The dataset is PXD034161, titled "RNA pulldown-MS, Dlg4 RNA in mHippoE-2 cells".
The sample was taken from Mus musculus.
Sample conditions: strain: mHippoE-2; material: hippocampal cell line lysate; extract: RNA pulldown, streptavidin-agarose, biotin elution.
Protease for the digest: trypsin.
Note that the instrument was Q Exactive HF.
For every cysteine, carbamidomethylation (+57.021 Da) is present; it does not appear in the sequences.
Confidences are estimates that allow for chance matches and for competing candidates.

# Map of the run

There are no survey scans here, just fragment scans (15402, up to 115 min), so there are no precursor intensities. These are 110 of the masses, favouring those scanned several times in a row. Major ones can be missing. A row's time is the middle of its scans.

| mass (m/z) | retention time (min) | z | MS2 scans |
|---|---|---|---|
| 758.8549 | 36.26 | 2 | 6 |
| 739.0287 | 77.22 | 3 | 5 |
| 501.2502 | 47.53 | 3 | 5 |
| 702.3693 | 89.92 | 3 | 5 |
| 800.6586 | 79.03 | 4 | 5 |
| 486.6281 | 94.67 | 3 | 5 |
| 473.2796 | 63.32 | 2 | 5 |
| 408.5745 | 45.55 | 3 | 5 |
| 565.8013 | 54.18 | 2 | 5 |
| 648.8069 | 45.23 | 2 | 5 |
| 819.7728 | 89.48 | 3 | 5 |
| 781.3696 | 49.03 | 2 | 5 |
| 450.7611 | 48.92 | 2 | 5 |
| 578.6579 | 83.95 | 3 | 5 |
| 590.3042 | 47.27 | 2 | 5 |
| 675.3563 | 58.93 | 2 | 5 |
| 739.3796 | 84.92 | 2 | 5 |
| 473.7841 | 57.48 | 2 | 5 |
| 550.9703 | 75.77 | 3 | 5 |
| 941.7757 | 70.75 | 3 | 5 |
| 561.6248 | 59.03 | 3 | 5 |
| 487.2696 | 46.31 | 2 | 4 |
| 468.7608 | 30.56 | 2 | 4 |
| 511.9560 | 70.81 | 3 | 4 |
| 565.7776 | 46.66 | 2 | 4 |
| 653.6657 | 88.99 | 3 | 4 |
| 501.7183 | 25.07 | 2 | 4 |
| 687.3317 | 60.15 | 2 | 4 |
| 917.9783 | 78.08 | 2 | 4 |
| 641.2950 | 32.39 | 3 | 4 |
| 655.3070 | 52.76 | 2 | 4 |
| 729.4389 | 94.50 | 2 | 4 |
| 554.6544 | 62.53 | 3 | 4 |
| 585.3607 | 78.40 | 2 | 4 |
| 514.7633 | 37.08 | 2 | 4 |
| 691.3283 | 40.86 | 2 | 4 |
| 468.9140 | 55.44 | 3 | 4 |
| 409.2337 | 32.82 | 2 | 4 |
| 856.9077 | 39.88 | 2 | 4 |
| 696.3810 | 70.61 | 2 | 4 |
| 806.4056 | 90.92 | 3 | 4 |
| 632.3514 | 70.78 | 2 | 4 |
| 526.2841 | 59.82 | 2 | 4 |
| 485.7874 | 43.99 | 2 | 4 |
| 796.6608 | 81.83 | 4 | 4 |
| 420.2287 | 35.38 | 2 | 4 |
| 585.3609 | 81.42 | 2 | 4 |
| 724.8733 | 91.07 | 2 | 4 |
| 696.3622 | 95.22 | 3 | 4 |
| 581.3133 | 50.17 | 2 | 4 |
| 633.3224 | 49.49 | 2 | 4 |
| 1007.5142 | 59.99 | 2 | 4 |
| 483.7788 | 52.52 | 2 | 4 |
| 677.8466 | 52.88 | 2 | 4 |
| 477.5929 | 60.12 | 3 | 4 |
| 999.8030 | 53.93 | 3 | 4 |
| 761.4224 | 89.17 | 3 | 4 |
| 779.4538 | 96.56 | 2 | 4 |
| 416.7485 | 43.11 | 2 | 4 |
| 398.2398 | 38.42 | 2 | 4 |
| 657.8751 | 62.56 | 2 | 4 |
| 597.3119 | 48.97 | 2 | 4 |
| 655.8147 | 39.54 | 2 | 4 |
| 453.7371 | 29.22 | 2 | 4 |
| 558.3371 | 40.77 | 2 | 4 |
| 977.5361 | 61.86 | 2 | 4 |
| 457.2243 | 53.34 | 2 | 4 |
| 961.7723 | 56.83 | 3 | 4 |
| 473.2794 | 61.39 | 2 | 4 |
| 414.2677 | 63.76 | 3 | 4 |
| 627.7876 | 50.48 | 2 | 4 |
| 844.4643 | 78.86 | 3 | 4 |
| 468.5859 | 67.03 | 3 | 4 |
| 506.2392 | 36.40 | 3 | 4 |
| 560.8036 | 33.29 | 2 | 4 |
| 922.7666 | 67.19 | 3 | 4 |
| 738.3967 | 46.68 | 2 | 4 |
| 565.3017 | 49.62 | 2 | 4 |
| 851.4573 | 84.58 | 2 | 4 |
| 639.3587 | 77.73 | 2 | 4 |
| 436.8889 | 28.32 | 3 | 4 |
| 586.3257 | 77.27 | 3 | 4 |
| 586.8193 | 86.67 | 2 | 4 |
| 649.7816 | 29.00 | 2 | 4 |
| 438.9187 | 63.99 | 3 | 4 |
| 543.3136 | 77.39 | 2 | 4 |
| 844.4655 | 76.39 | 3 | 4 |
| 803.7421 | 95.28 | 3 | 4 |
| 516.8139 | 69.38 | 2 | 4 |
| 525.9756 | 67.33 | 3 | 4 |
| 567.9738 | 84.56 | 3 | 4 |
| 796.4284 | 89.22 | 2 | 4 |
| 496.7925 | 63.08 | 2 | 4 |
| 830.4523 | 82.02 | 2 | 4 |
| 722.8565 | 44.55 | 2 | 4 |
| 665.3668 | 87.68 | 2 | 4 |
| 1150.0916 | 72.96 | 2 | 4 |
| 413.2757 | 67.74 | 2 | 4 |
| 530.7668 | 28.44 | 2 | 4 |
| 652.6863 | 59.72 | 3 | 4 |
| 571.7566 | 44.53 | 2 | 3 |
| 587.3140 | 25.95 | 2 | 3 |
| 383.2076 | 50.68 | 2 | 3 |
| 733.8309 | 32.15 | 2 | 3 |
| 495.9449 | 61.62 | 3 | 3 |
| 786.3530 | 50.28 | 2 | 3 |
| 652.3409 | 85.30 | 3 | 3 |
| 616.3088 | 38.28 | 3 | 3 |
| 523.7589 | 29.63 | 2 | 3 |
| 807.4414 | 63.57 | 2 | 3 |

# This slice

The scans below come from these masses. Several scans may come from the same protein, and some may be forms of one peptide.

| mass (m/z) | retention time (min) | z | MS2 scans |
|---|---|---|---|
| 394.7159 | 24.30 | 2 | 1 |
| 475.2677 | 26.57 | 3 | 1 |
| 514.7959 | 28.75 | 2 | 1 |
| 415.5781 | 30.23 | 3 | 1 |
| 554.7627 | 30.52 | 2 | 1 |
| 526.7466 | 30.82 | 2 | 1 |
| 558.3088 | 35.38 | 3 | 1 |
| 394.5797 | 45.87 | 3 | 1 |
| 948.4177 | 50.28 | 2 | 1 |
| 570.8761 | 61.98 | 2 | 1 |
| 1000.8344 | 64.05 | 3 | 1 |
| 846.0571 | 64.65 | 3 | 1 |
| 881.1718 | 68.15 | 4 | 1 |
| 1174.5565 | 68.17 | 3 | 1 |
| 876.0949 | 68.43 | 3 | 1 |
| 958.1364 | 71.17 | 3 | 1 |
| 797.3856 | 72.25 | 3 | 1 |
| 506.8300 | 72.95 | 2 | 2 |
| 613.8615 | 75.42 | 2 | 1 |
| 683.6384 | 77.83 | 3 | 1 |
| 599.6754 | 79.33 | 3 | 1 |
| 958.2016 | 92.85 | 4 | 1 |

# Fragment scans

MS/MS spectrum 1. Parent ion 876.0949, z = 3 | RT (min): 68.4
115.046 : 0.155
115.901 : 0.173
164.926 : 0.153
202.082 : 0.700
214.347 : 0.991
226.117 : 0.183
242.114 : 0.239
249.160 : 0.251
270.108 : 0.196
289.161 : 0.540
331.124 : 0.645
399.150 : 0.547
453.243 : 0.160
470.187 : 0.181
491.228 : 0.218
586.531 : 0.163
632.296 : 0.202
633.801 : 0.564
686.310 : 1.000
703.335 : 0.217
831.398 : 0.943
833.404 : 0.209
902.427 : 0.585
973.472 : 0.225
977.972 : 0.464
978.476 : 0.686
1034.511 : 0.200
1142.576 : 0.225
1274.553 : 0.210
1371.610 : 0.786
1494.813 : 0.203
Interpreted peaks:
mz,ion
686.310,y14++
831.398,y8
1371.610,y14
902.427,y9
399.150,internal PGDE
289.161,y2
249.160,a2
1142.576,b12
973.472,y10
703.335,y6
1274.553,y13
632.296,y5
270.108,internal PGD
226.117,internal PGA
470.187,internal PGDEA
453.243,internal PGANL
Candidates:
- YIPGANLGTSPALPGDEAAGAADLDNR - probable
Source protein: Insulin receptor substrate 1 (Irs1, P35569)

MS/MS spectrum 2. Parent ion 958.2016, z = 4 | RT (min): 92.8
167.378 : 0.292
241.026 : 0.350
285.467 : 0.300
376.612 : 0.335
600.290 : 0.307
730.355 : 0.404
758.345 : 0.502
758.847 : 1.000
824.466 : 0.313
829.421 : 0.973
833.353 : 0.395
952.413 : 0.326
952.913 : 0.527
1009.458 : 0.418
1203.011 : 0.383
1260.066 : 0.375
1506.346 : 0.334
Interpreted peaks:
mz,ion
829.421,b7
952.913,y16++ iso1
758.345,y13++
730.355,b6
833.353,y7
952.413,y16++
600.290,b11++
Candidates:
- IM(+15.99)RPTDVPDTGLLCDLLWSDPDKDVQGWGENDR - uncertain
Source protein: Serine/threonine-protein phosphatase PP1-beta catalytic subunit (Ppp1cb, P62141), if the peptide is right

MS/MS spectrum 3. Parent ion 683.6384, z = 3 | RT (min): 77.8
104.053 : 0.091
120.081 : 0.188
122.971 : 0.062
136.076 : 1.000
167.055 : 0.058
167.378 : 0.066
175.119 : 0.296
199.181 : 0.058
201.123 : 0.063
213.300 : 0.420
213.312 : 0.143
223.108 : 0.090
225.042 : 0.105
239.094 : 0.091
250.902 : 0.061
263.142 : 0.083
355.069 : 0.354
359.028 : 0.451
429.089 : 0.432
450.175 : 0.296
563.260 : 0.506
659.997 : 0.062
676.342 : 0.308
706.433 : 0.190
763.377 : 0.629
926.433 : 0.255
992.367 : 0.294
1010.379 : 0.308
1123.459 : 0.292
Interpreted peaks:
mz,ion
136.076,Y immonium
763.377,y6
563.260,y4
1010.379,b9
676.342,y5
175.119,y1
450.175,y3
992.367,b9-H2O
1123.459,b10
926.433,y7
201.123,internal SL
Candidates:
- SDAYDHYSAIYSLLCDR - probable
Source protein: Serine/threonine-protein kinase SIK3 (Sik3, Q6P4S6)

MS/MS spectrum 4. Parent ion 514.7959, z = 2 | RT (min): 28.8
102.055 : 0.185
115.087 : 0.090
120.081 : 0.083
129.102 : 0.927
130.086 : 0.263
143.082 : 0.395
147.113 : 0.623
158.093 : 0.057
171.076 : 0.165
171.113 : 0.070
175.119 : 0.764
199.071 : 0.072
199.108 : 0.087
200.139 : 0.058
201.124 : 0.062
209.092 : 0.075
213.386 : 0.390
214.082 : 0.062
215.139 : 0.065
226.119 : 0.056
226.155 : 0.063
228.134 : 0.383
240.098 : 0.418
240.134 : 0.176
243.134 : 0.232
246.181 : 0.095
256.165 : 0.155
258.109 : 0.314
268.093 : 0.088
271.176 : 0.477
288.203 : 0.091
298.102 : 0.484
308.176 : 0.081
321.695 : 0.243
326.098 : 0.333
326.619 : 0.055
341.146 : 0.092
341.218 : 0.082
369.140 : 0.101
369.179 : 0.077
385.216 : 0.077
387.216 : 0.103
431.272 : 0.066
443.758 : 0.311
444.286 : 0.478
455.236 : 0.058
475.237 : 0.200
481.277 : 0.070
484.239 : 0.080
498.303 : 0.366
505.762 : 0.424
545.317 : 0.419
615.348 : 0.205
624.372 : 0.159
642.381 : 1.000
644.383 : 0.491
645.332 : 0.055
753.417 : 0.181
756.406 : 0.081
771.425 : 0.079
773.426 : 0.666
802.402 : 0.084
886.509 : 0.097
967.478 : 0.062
Interpreted peaks:
mz,ion
129.102,y1-H2O
773.426,y7
147.113,y1
644.383,y6
545.317,y5
143.082,b2
443.758,y8++
130.086,y1-NH3
102.055,E immonium
256.165,b3
387.216,y7++
886.509,y8
115.087,a2
756.406,y7-NH3
431.272,y4
Candidates:
- AAIEVNAGRK - secure
Source protein: Actin filament-associated protein 1 (Afap1, Q80YS6)

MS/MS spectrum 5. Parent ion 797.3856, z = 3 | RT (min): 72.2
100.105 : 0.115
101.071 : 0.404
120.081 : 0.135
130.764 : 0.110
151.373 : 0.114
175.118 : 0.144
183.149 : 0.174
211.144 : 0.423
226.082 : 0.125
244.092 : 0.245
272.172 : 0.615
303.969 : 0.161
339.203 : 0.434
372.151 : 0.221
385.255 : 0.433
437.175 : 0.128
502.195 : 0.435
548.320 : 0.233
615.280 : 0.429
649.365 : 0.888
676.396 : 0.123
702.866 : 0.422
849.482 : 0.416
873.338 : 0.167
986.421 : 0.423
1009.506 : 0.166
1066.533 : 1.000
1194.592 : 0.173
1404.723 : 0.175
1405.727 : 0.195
Interpreted peaks:
mz,ion
1066.533,y9
649.365,y5
272.172,y2
502.195,internal PQM(+15.99)E
339.203,internal PLQ
385.255,y3
615.280,internal PQM(+15.99)EL
986.421,b8
211.144,internal LP
702.866,y12++
849.482,y7
101.071,Q immonium
244.092,b2
548.320,y4
372.151,b3
1405.727,y12 iso1
1404.723,y12
183.149,internal LP-CO
1194.592,y10
873.338,b7
1009.506,y8
175.118,y1
226.082,b2-H2O
Candidates:
- DQQPQM(+15.99)ELPLQGCSITYIPR - secure
Source protein: Actin filament-associated protein 1 (Afap1, Q80YS6)

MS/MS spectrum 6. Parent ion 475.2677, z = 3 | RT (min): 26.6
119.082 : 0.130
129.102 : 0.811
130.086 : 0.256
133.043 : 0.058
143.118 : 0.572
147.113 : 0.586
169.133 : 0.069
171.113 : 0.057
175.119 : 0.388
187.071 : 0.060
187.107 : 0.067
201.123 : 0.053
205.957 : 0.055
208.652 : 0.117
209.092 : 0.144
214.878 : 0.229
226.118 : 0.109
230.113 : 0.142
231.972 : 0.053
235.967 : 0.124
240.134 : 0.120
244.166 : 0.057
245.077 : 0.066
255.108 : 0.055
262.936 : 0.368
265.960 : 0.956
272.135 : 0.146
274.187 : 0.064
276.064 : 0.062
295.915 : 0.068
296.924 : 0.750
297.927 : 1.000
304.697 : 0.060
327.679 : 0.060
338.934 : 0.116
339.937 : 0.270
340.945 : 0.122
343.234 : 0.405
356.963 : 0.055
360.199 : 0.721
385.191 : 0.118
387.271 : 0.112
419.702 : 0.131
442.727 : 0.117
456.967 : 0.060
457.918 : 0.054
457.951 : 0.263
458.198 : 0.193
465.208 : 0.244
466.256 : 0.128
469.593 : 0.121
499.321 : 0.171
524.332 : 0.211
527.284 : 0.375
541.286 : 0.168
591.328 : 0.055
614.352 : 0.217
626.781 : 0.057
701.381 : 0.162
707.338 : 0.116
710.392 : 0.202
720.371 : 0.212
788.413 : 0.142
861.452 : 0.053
Interpreted peaks:
mz,ion
129.102,y1-H2O
147.113,y1
343.234,y3
527.284,y11++
130.086,y1-NH3
614.352,y6
499.321,y5
541.286,b11++
701.381,y7
788.413,y8
469.593,precursor-NH3+++
226.118,b2-NH3
591.328,y12++
Candidates:
- NKKPPASSN(+0.98)GVPVK - secure
Source protein: Actin filament-associated protein 1 (Afap1, Q80YS6)

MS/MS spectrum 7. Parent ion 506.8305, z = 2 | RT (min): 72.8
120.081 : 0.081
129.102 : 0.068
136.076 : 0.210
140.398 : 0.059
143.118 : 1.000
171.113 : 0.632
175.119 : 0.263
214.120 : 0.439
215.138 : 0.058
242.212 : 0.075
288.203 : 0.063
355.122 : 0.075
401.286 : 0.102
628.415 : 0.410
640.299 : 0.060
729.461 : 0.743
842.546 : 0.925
Interpreted peaks:
mz,ion
143.118,a2
842.546,y7
729.461,y6
171.113,b2
628.415,y5
175.119,y1
401.286,y3
288.203,y2
215.138,internal LT
Candidates:
- AVLTNILLR - secure
Source protein: Actin filament-associated protein 1 (Afap1, Q80YS6)

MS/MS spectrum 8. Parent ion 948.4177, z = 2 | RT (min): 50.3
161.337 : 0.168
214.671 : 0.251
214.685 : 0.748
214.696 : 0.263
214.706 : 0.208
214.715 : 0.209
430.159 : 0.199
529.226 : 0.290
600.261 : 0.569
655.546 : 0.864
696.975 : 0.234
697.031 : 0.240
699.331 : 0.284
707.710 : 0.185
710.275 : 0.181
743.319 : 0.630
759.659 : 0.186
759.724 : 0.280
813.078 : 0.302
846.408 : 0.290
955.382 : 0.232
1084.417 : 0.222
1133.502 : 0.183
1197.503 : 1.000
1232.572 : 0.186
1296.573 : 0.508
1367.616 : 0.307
Interpreted peaks:
mz,ion
1197.503,y11
600.261,b6
1296.573,y12
1367.616,y13
529.226,b5
699.331,b7
955.382,y9
1084.417,y10
430.159,b4
1232.572,y12-CH4SO
1133.502,y11-CH4SO
710.275,y6
Candidates:
- N(+0.98)GQEVAVLEASSSEDM(+15.99)GR - probable
Source protein: Actin filament-associated protein 1 (Afap1, Q80YS6)

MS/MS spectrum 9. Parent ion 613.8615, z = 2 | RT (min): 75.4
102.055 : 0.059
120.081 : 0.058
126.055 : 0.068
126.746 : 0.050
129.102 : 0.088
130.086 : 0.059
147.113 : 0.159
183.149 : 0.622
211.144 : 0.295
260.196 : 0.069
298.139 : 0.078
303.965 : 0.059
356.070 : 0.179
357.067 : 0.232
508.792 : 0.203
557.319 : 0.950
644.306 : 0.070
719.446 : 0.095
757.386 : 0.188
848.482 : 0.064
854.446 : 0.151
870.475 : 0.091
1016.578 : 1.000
Interpreted peaks:
mz,ion
1016.578,y9
557.319,y10++
183.149,a2
211.144,b2
508.792,y9++
147.113,y1
854.446,b8
719.446,y6
129.102,y1-H2O
298.139,internal PAE
644.306,internal PAEFAQ
260.196,y2
848.482,y7
102.055,E immonium
130.086,y1-NH3
120.081,F immonium
Candidates:
- LPPAEFAQLIK - secure
Source protein: Serine/threonine-protein kinase SIK3 (Sik3, Q6P4S6)

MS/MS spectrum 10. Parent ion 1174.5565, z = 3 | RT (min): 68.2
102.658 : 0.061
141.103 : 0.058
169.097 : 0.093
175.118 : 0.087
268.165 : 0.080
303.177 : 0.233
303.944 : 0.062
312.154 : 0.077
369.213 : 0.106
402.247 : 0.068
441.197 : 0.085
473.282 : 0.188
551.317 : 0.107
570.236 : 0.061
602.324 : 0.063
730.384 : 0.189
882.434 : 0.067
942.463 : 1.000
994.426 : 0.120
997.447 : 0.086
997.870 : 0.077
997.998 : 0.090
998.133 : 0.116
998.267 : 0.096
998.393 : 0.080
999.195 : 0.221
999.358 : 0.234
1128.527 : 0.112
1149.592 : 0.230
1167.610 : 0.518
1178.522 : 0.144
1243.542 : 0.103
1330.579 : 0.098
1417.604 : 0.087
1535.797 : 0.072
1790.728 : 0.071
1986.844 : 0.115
Interpreted peaks:
mz,ion
942.463,y8
1167.610,b12
303.177,y2
1149.592,b12-H2O
730.384,y6
473.282,y4
1986.844,y18
1128.527,y10
551.317,b6
369.213,internal TPAV
1243.542,y11
1330.579,y12
169.097,internal PA
1417.604,y13
175.118,y1
441.197,internal PVDE
268.165,internal PAV
312.154,internal PVD
1535.797,b16
1790.728,y16
402.247,y3
882.434,b9-H2O
602.324,y5
570.236,internal PVDEE
141.103,internal PA-CO
Candidates:
- GPSPLVTM(+15.99)TPAVPAVTPVDEESSDGEPDQEAVQR - probable
Source protein: Serine/threonine-protein kinase SIK3 (Sik3, Q6P4S6)

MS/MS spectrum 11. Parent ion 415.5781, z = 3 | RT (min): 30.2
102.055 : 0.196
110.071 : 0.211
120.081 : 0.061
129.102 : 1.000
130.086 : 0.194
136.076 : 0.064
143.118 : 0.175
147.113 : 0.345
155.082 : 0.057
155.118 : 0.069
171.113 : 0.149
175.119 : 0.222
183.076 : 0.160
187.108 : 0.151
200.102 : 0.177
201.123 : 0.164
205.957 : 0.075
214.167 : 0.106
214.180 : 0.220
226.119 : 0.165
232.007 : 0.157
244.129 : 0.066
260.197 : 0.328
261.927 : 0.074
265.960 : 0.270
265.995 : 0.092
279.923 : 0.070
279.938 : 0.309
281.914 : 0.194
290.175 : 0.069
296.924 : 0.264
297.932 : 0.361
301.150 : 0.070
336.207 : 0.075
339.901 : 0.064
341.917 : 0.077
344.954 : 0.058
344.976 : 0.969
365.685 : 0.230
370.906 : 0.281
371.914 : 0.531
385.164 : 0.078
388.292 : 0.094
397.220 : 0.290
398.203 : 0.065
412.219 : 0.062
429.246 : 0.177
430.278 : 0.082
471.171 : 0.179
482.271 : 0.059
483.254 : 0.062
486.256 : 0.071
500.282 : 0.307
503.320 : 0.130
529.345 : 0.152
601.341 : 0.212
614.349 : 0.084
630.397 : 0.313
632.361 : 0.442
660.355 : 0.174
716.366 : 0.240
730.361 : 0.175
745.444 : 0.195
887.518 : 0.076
Interpreted peaks:
mz,ion
129.102,y1-H2O
632.361,y5
147.113,y1
260.197,y2
500.282,b5
102.055,E immonium
745.444,y6
130.086,y1-NH3
429.246,b4
503.320,y4
388.292,y3
614.349,y5-H2O
887.518,y8
486.256,internal LEDK
301.150,internal TQA
412.219,b4-NH3
483.254,b5-NH3
482.271,b5-H2O
Candidates:
- KTQAALEDKLK - secure
Source protein: Actin filament-associated protein 1 (Afap1, Q80YS6)

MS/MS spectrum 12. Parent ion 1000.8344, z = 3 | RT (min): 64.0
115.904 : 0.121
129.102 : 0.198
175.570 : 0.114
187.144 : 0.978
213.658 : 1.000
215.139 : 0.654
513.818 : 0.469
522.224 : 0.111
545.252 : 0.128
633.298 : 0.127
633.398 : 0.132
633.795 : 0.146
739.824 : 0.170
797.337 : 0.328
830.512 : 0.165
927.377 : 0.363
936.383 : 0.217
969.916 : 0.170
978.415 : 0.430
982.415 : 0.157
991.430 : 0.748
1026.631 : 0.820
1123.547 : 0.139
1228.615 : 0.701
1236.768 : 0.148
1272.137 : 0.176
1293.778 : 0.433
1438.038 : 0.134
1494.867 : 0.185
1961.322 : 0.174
Interpreted peaks:
mz,ion
187.144,a2
1026.631,y10
1228.615,y24++
215.139,b2
513.818,y10++
1293.778,y13
129.102,y1-H2O
1272.137,y25++
830.512,y8
1236.768,y12
1123.547,y22++
545.252,b5
Candidates:
- TLENSPISSCDTSDAEGPLPVNSAAVLKK - probable
Source protein: Actin filament-associated protein 1 (Afap1, Q80YS6)

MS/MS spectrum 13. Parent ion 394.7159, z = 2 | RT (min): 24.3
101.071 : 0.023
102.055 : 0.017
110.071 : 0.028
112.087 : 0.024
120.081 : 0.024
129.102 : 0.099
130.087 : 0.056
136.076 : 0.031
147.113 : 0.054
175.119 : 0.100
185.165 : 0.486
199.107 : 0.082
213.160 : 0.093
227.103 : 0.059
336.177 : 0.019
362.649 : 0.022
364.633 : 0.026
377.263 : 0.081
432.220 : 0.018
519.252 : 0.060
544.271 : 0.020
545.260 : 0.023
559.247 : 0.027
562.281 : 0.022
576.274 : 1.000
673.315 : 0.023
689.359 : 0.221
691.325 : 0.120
Interpreted peaks:
mz,ion
576.274,y5
185.165,a2
689.359,y6
175.119,y1
213.160,b2
519.252,y4
559.247,y5-NH3
112.087,R-NH3 immonium
101.071,Q immonium
336.177,y6-H2O++
432.220,y3
102.055,E immonium
Candidates:
- VLGSQER - secure
Source protein: 182 kDa tankyrase-1-binding protein (Tnks1bp1, P58871)

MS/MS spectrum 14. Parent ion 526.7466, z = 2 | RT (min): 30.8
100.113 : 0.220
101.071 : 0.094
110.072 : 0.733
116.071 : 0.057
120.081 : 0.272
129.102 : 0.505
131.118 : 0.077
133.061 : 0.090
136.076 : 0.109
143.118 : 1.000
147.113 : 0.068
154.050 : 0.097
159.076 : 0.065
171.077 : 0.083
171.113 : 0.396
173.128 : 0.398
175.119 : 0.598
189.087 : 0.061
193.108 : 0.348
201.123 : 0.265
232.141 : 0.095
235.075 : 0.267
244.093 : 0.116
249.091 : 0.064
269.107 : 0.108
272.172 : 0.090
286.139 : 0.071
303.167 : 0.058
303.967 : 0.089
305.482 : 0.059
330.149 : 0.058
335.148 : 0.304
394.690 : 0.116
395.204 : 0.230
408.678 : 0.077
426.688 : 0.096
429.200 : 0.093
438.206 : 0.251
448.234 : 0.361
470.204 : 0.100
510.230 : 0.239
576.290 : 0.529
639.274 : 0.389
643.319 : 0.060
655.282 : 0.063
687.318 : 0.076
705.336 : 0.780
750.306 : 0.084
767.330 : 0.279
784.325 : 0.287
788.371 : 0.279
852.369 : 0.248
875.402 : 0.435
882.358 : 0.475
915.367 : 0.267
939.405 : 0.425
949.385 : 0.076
Interpreted peaks:
mz,ion
705.336,y5
175.119,y1
576.290,y4
875.402,y7-CH4SO
939.405,y7
173.128,a2
448.234,y3
335.148,y2
788.371,y6-CH4SO
201.123,b2
438.206,y7-CH4SO++
852.369,y6
394.690,y6-CH4SO++
470.204,y7++
426.688,y6++
101.071,Q immonium
687.318,y5-H2O
330.149,b3-H2O
Candidates:
- LSM(+15.99)EQICR - secure
Source protein: Serine/threonine-protein kinase SIK3 (Sik3, Q6P4S6)
Apparently also in the isolation window: GLDQEDYGR (2+), giving b2 171.113, y2 232.141, b3 286.139, y3 395.204, y4 510.230, y5 639.274, y6 767.330, y7 882.358

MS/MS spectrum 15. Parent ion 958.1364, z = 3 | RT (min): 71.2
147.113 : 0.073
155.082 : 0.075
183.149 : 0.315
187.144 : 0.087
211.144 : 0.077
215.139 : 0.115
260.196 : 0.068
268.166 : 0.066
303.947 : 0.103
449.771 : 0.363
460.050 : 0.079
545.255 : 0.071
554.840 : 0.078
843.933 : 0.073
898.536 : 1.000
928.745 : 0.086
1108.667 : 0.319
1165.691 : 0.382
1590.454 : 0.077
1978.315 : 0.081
Against scan 12, the neutral mass is about 128.09 Da lighter. The peaks in common include scan 12's b2 and b5. Shifted by that mass, divided by the ion's charge: scan 12's y10 to 898.536 (y9 here), y10++ to 449.771 (y9++ here), y12 to 1108.667 (y11 here), y13 to 1165.691 (y12 here).
Interpreted peaks:
mz,ion
898.536,y9
1165.691,y12
449.771,y9++
1108.667,y11
183.149,internal PI-CO
215.139,b2
187.144,a2
554.840,y11++
211.144,internal PI
155.082,internal GP
147.113,y1
545.255,b5
260.196,y2
268.166,internal GPL
Candidates:
- TLENSPISSCDTSDAEGPLPVNSAAVLK - probable
Source protein: Actin filament-associated protein 1 (Afap1, Q80YS6)

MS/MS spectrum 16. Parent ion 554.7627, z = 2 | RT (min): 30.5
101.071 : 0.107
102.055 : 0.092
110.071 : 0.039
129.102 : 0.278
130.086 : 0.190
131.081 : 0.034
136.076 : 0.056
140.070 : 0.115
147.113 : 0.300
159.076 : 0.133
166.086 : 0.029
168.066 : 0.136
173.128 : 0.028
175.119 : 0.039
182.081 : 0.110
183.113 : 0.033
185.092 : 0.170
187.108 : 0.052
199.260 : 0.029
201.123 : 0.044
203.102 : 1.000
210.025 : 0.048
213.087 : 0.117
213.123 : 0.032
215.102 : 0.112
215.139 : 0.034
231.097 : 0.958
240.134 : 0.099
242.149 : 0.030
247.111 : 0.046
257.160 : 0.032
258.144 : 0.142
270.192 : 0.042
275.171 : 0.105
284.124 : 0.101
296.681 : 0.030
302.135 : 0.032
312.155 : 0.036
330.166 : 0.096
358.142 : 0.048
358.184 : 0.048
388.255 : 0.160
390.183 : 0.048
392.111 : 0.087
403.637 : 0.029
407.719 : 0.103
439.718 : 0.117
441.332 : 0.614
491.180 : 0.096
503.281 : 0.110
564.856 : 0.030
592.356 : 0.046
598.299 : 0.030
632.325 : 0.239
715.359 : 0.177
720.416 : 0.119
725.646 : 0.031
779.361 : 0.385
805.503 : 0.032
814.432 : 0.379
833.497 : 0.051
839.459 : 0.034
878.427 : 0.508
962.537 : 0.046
Interpreted peaks:
mz,ion
203.102,a2
231.097,b2
878.427,y7
779.361,y6
814.432,y7-CH4SO
147.113,y1
129.102,y1-H2O
632.325,y5
130.086,y1-NH3
715.359,y6-CH4SO
388.255,y3
258.144,y2-NH3
213.087,b2-H2O
439.718,y7++
503.281,y4
101.071,Q immonium
275.171,y2
407.719,y7-CH4SO++
491.180,internal VM(+15.99)ED
330.166,b3
102.055,E immonium
392.111,internal M(+15.99)ED
358.184,y6-CH4SO++
390.183,y6++
247.111,internal VM(+15.99)
312.155,b3-H2O
257.160,y2-H2O
242.149,internal LQ
Candidates:
- TEVM(+15.99)EDLQK - secure
Source protein: Serine/threonine-protein kinase SIK3 (Sik3, Q6P4S6)
Apparently also in the isolation window: RLPPQQIEK (2+), giving b2 270.192, b5 592.356, b6 720.416, b7 833.497, y7 839.459, b8 962.537

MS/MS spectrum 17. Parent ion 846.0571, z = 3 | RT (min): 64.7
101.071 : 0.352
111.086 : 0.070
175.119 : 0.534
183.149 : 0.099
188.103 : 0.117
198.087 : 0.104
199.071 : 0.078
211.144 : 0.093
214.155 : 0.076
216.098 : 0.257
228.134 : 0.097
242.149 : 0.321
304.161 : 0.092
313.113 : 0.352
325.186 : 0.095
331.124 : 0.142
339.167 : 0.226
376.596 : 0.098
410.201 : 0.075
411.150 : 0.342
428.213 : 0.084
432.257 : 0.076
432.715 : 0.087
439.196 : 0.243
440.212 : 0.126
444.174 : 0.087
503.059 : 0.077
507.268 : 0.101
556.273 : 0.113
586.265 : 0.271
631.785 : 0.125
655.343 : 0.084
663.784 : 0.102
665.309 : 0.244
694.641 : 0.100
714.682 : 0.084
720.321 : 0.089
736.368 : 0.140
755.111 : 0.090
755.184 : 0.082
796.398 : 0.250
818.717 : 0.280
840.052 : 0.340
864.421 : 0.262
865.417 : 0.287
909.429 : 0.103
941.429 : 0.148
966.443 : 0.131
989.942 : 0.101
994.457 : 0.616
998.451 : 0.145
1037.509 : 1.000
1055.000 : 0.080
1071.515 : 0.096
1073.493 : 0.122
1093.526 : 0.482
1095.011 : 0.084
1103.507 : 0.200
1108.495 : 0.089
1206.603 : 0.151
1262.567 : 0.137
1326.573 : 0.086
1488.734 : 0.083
Interpreted peaks:
mz,ion
175.119,y1
313.113,b3-H2O
101.071,a1
411.150,b4-NH3
840.052,precursor-H2O+++
864.421,y7
216.098,b2
1103.507,y19++
941.429,y16++
998.451,y17++
331.124,b3
1262.567,y11-CH4SO
440.212,internal DPLN
631.785,y11-CH4SO++
188.103,a2
198.087,b2-H2O
909.429,y16-CH4SO++
663.784,y11++
989.942,y17-NH3++
1071.515,y19-CH4SO++
325.186,internal PLN
304.161,y2
1108.495,y9
720.321,y12++
444.174,internal NDDV
432.715,y7++
1326.573,y11
1095.011,y19-NH3++
1488.734,y13-CH4SO
1055.000,y18++
199.071,b2-NH3
432.257,y3
Candidates:
- QSDPLNDDVLLAM(+15.99)EDM(+15.99)GLDKER - secure
Source protein: Serine/threonine-protein kinase SIK3 (Sik3, Q6P4S6)
Apparently also in the isolation window: LQEDKEQMAQQLVEETQGFQR (3+), giving b2 242.149, y4 507.268, y6 736.368, y7 865.417, y8 994.457, b9 1073.493, y9 1093.526, y10 1206.603

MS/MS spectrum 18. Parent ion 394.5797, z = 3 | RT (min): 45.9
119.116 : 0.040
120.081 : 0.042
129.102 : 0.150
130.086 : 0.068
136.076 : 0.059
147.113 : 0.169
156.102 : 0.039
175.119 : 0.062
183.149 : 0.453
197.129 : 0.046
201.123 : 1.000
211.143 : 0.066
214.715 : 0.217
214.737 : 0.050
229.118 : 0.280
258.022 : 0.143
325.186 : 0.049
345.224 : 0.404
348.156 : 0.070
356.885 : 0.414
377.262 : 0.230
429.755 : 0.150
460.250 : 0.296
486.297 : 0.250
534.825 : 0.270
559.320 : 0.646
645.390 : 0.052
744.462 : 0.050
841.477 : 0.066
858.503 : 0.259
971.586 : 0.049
Interpreted peaks:
mz,ion
183.149,a2
356.885,y10+++
534.825,y10++
858.503,y8
486.297,y9++
147.113,y1
429.755,y8++
129.102,y1-H2O
130.086,y1-NH3
841.477,y8-NH3
211.143,b2
971.586,y9
325.186,internal LNP
Candidates:
- LPLALNPTKSK - probable
Source protein: Coiled-coil domain-containing protein 15 (Ccdc15, Q8C9M2)

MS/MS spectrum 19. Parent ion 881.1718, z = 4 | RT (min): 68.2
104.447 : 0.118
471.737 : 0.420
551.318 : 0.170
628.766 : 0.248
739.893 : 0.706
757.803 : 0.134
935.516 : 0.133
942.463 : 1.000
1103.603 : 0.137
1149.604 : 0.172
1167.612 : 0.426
The same neutral mass as scan 10, at another charge and at about the same time. The peaks in common include that scan's b6, b12 and y8.
Interpreted peaks:
mz,ion
942.463,y8
1167.612,b12
471.737,y8++
1149.604,b12-H2O
551.318,b6
1103.603,b12-CH4SO
Candidates:
- GPSPLVTM(+15.99)TPAVPAVTPVDEESSDGEPDQEAVQR - uncertain
Source protein: Serine/threonine-protein kinase SIK3 (Sik3, Q6P4S6), if the peptide is right

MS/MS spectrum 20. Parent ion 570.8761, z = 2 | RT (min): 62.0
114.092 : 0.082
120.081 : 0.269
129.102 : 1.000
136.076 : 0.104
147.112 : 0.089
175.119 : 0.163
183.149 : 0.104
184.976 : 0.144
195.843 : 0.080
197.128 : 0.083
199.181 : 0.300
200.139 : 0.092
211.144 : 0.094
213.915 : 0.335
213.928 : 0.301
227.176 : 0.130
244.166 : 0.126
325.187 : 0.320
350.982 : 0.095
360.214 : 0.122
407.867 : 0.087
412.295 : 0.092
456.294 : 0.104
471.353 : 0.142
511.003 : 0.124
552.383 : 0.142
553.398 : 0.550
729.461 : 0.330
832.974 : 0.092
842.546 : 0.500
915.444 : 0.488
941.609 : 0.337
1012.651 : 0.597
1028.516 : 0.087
Against scan 7, this peptide measures about 128.09 Da heavier. Shared peaks include that scan's y1, y6 and y7.
Interpreted peaks:
mz,ion
1012.651,y9
842.546,y7
941.609,y8
729.461,y6
175.119,y1
200.139,b2
412.295,b4
Candidates:
- KAVLTNILLR - secure
Source protein: Actin filament-associated protein 1 (Afap1, Q80YS6)

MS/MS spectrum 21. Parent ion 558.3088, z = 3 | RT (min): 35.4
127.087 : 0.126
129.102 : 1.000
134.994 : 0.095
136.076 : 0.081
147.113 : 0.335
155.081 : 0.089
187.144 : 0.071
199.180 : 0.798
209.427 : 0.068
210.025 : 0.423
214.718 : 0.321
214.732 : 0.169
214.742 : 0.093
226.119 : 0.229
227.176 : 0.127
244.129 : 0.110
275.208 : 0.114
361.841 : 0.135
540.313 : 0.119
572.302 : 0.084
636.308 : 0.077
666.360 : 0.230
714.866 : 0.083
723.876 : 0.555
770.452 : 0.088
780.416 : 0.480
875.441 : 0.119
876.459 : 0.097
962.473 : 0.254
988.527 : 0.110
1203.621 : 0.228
Interpreted peaks:
mz,ion
129.102,y1-H2O
199.180,a2
723.876,y12++
780.416,y13++
147.113,y1
666.360,y11++
1203.621,y10
227.176,b2
875.441,y7
275.208,y2
988.527,y8
244.129,internal DK
714.866,y12-H2O++
Candidates:
- IIDKSQLDEENLKK - secure
Source protein: Serine/threonine-protein kinase SIK3 (Sik3, Q6P4S6)

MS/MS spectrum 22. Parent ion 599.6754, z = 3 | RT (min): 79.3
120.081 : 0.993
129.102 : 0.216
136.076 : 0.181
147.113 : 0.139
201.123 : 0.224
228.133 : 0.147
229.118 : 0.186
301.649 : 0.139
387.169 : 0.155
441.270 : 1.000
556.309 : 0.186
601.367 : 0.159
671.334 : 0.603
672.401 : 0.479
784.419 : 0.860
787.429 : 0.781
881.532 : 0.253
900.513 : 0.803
Interpreted peaks:
mz,ion
784.419,b7
900.513,y8
787.429,y7
671.334,b6
672.401,y6
201.123,a2
129.102,y1-H2O
229.118,b2
601.367,y5
228.133,internal NL
147.113,y1
Candidates:
- DLKAENLLLDANLNIK - secure
Source protein: Serine/threonine-protein kinase SIK3 (Sik3, Q6P4S6)

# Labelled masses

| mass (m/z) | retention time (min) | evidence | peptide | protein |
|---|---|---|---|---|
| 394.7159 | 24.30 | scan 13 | VLGSQER | Tnks1bp1 |
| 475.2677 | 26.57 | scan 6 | NKKPPASSN(+0.98)GVPVK | Afap1 |
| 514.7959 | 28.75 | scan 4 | AAIEVNAGRK | Afap1 |
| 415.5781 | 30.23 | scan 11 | KTQAALEDKLK | Afap1 |
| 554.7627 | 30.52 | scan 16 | TEVM(+15.99)EDLQK | Sik3 |
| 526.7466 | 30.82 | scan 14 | LSM(+15.99)EQICR | Sik3 |
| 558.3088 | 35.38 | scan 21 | IIDKSQLDEENLKK | Sik3 |
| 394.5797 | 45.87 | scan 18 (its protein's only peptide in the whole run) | LPLALNPTKSK | Ccdc15 (rests on one peptide) |
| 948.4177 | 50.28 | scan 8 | N(+0.98)GQEVAVLEASSSEDM(+15.99)GR | Afap1 |
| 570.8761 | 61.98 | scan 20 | KAVLTNILLR | Afap1 |
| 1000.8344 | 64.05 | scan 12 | TLENSPISSCDTSDAEGPLPVNSAAVLKK | Afap1 |
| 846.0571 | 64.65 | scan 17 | QSDPLNDDVLLAM(+15.99)EDM(+15.99)GLDKER | Sik3 |
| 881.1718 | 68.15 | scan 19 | GPSPLVTM(+15.99)TPAVPAVTPVDEESSDGEPDQEAVQR (uncertain) | Sik3, if the peptide is right |
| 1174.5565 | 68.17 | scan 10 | GPSPLVTM(+15.99)TPAVPAVTPVDEESSDGEPDQEAVQR | Sik3 |
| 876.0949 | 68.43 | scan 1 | YIPGANLGTSPALPGDEAAGAADLDNR | Irs1 |
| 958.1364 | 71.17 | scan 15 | TLENSPISSCDTSDAEGPLPVNSAAVLK | Afap1 |
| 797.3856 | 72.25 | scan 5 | DQQPQM(+15.99)ELPLQGCSITYIPR | Afap1 |
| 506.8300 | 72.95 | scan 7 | AVLTNILLR | Afap1 |
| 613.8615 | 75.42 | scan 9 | LPPAEFAQLIK | Sik3 |
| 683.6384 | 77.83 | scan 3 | SDAYDHYSAIYSLLCDR | Sik3 |
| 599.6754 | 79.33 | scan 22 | DLKAENLLLDANLNIK | Sik3 |
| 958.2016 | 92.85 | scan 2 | IM(+15.99)RPTDVPDTGLLCDLLWSDPDKDVQGWGENDR (uncertain) | Ppp1cb, if the peptide is right |

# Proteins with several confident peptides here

- Scans 3, 9, 10, 14, 16, 17, 21 and 22: 8 peptides of Serine/threonine-protein kinase SIK3 (Sik3, Q6P4S6). These scans cover residues 96-109, 188-203, 306-313, 341-362, 369-385, 477-485, 570-603 and 1035-1045 of its 1369 residues. Scan 19 may belong here too.
- Scans 4, 5, 6, 7, 8, 11, 12, 15 and 20: 9 peptides of Actin filament-associated protein 1 (Afap1, Q80YS6). These scans cover residues 28-37, 188-207, 415-432, 514-527, 598-617 and 676-704 of its 731 residues.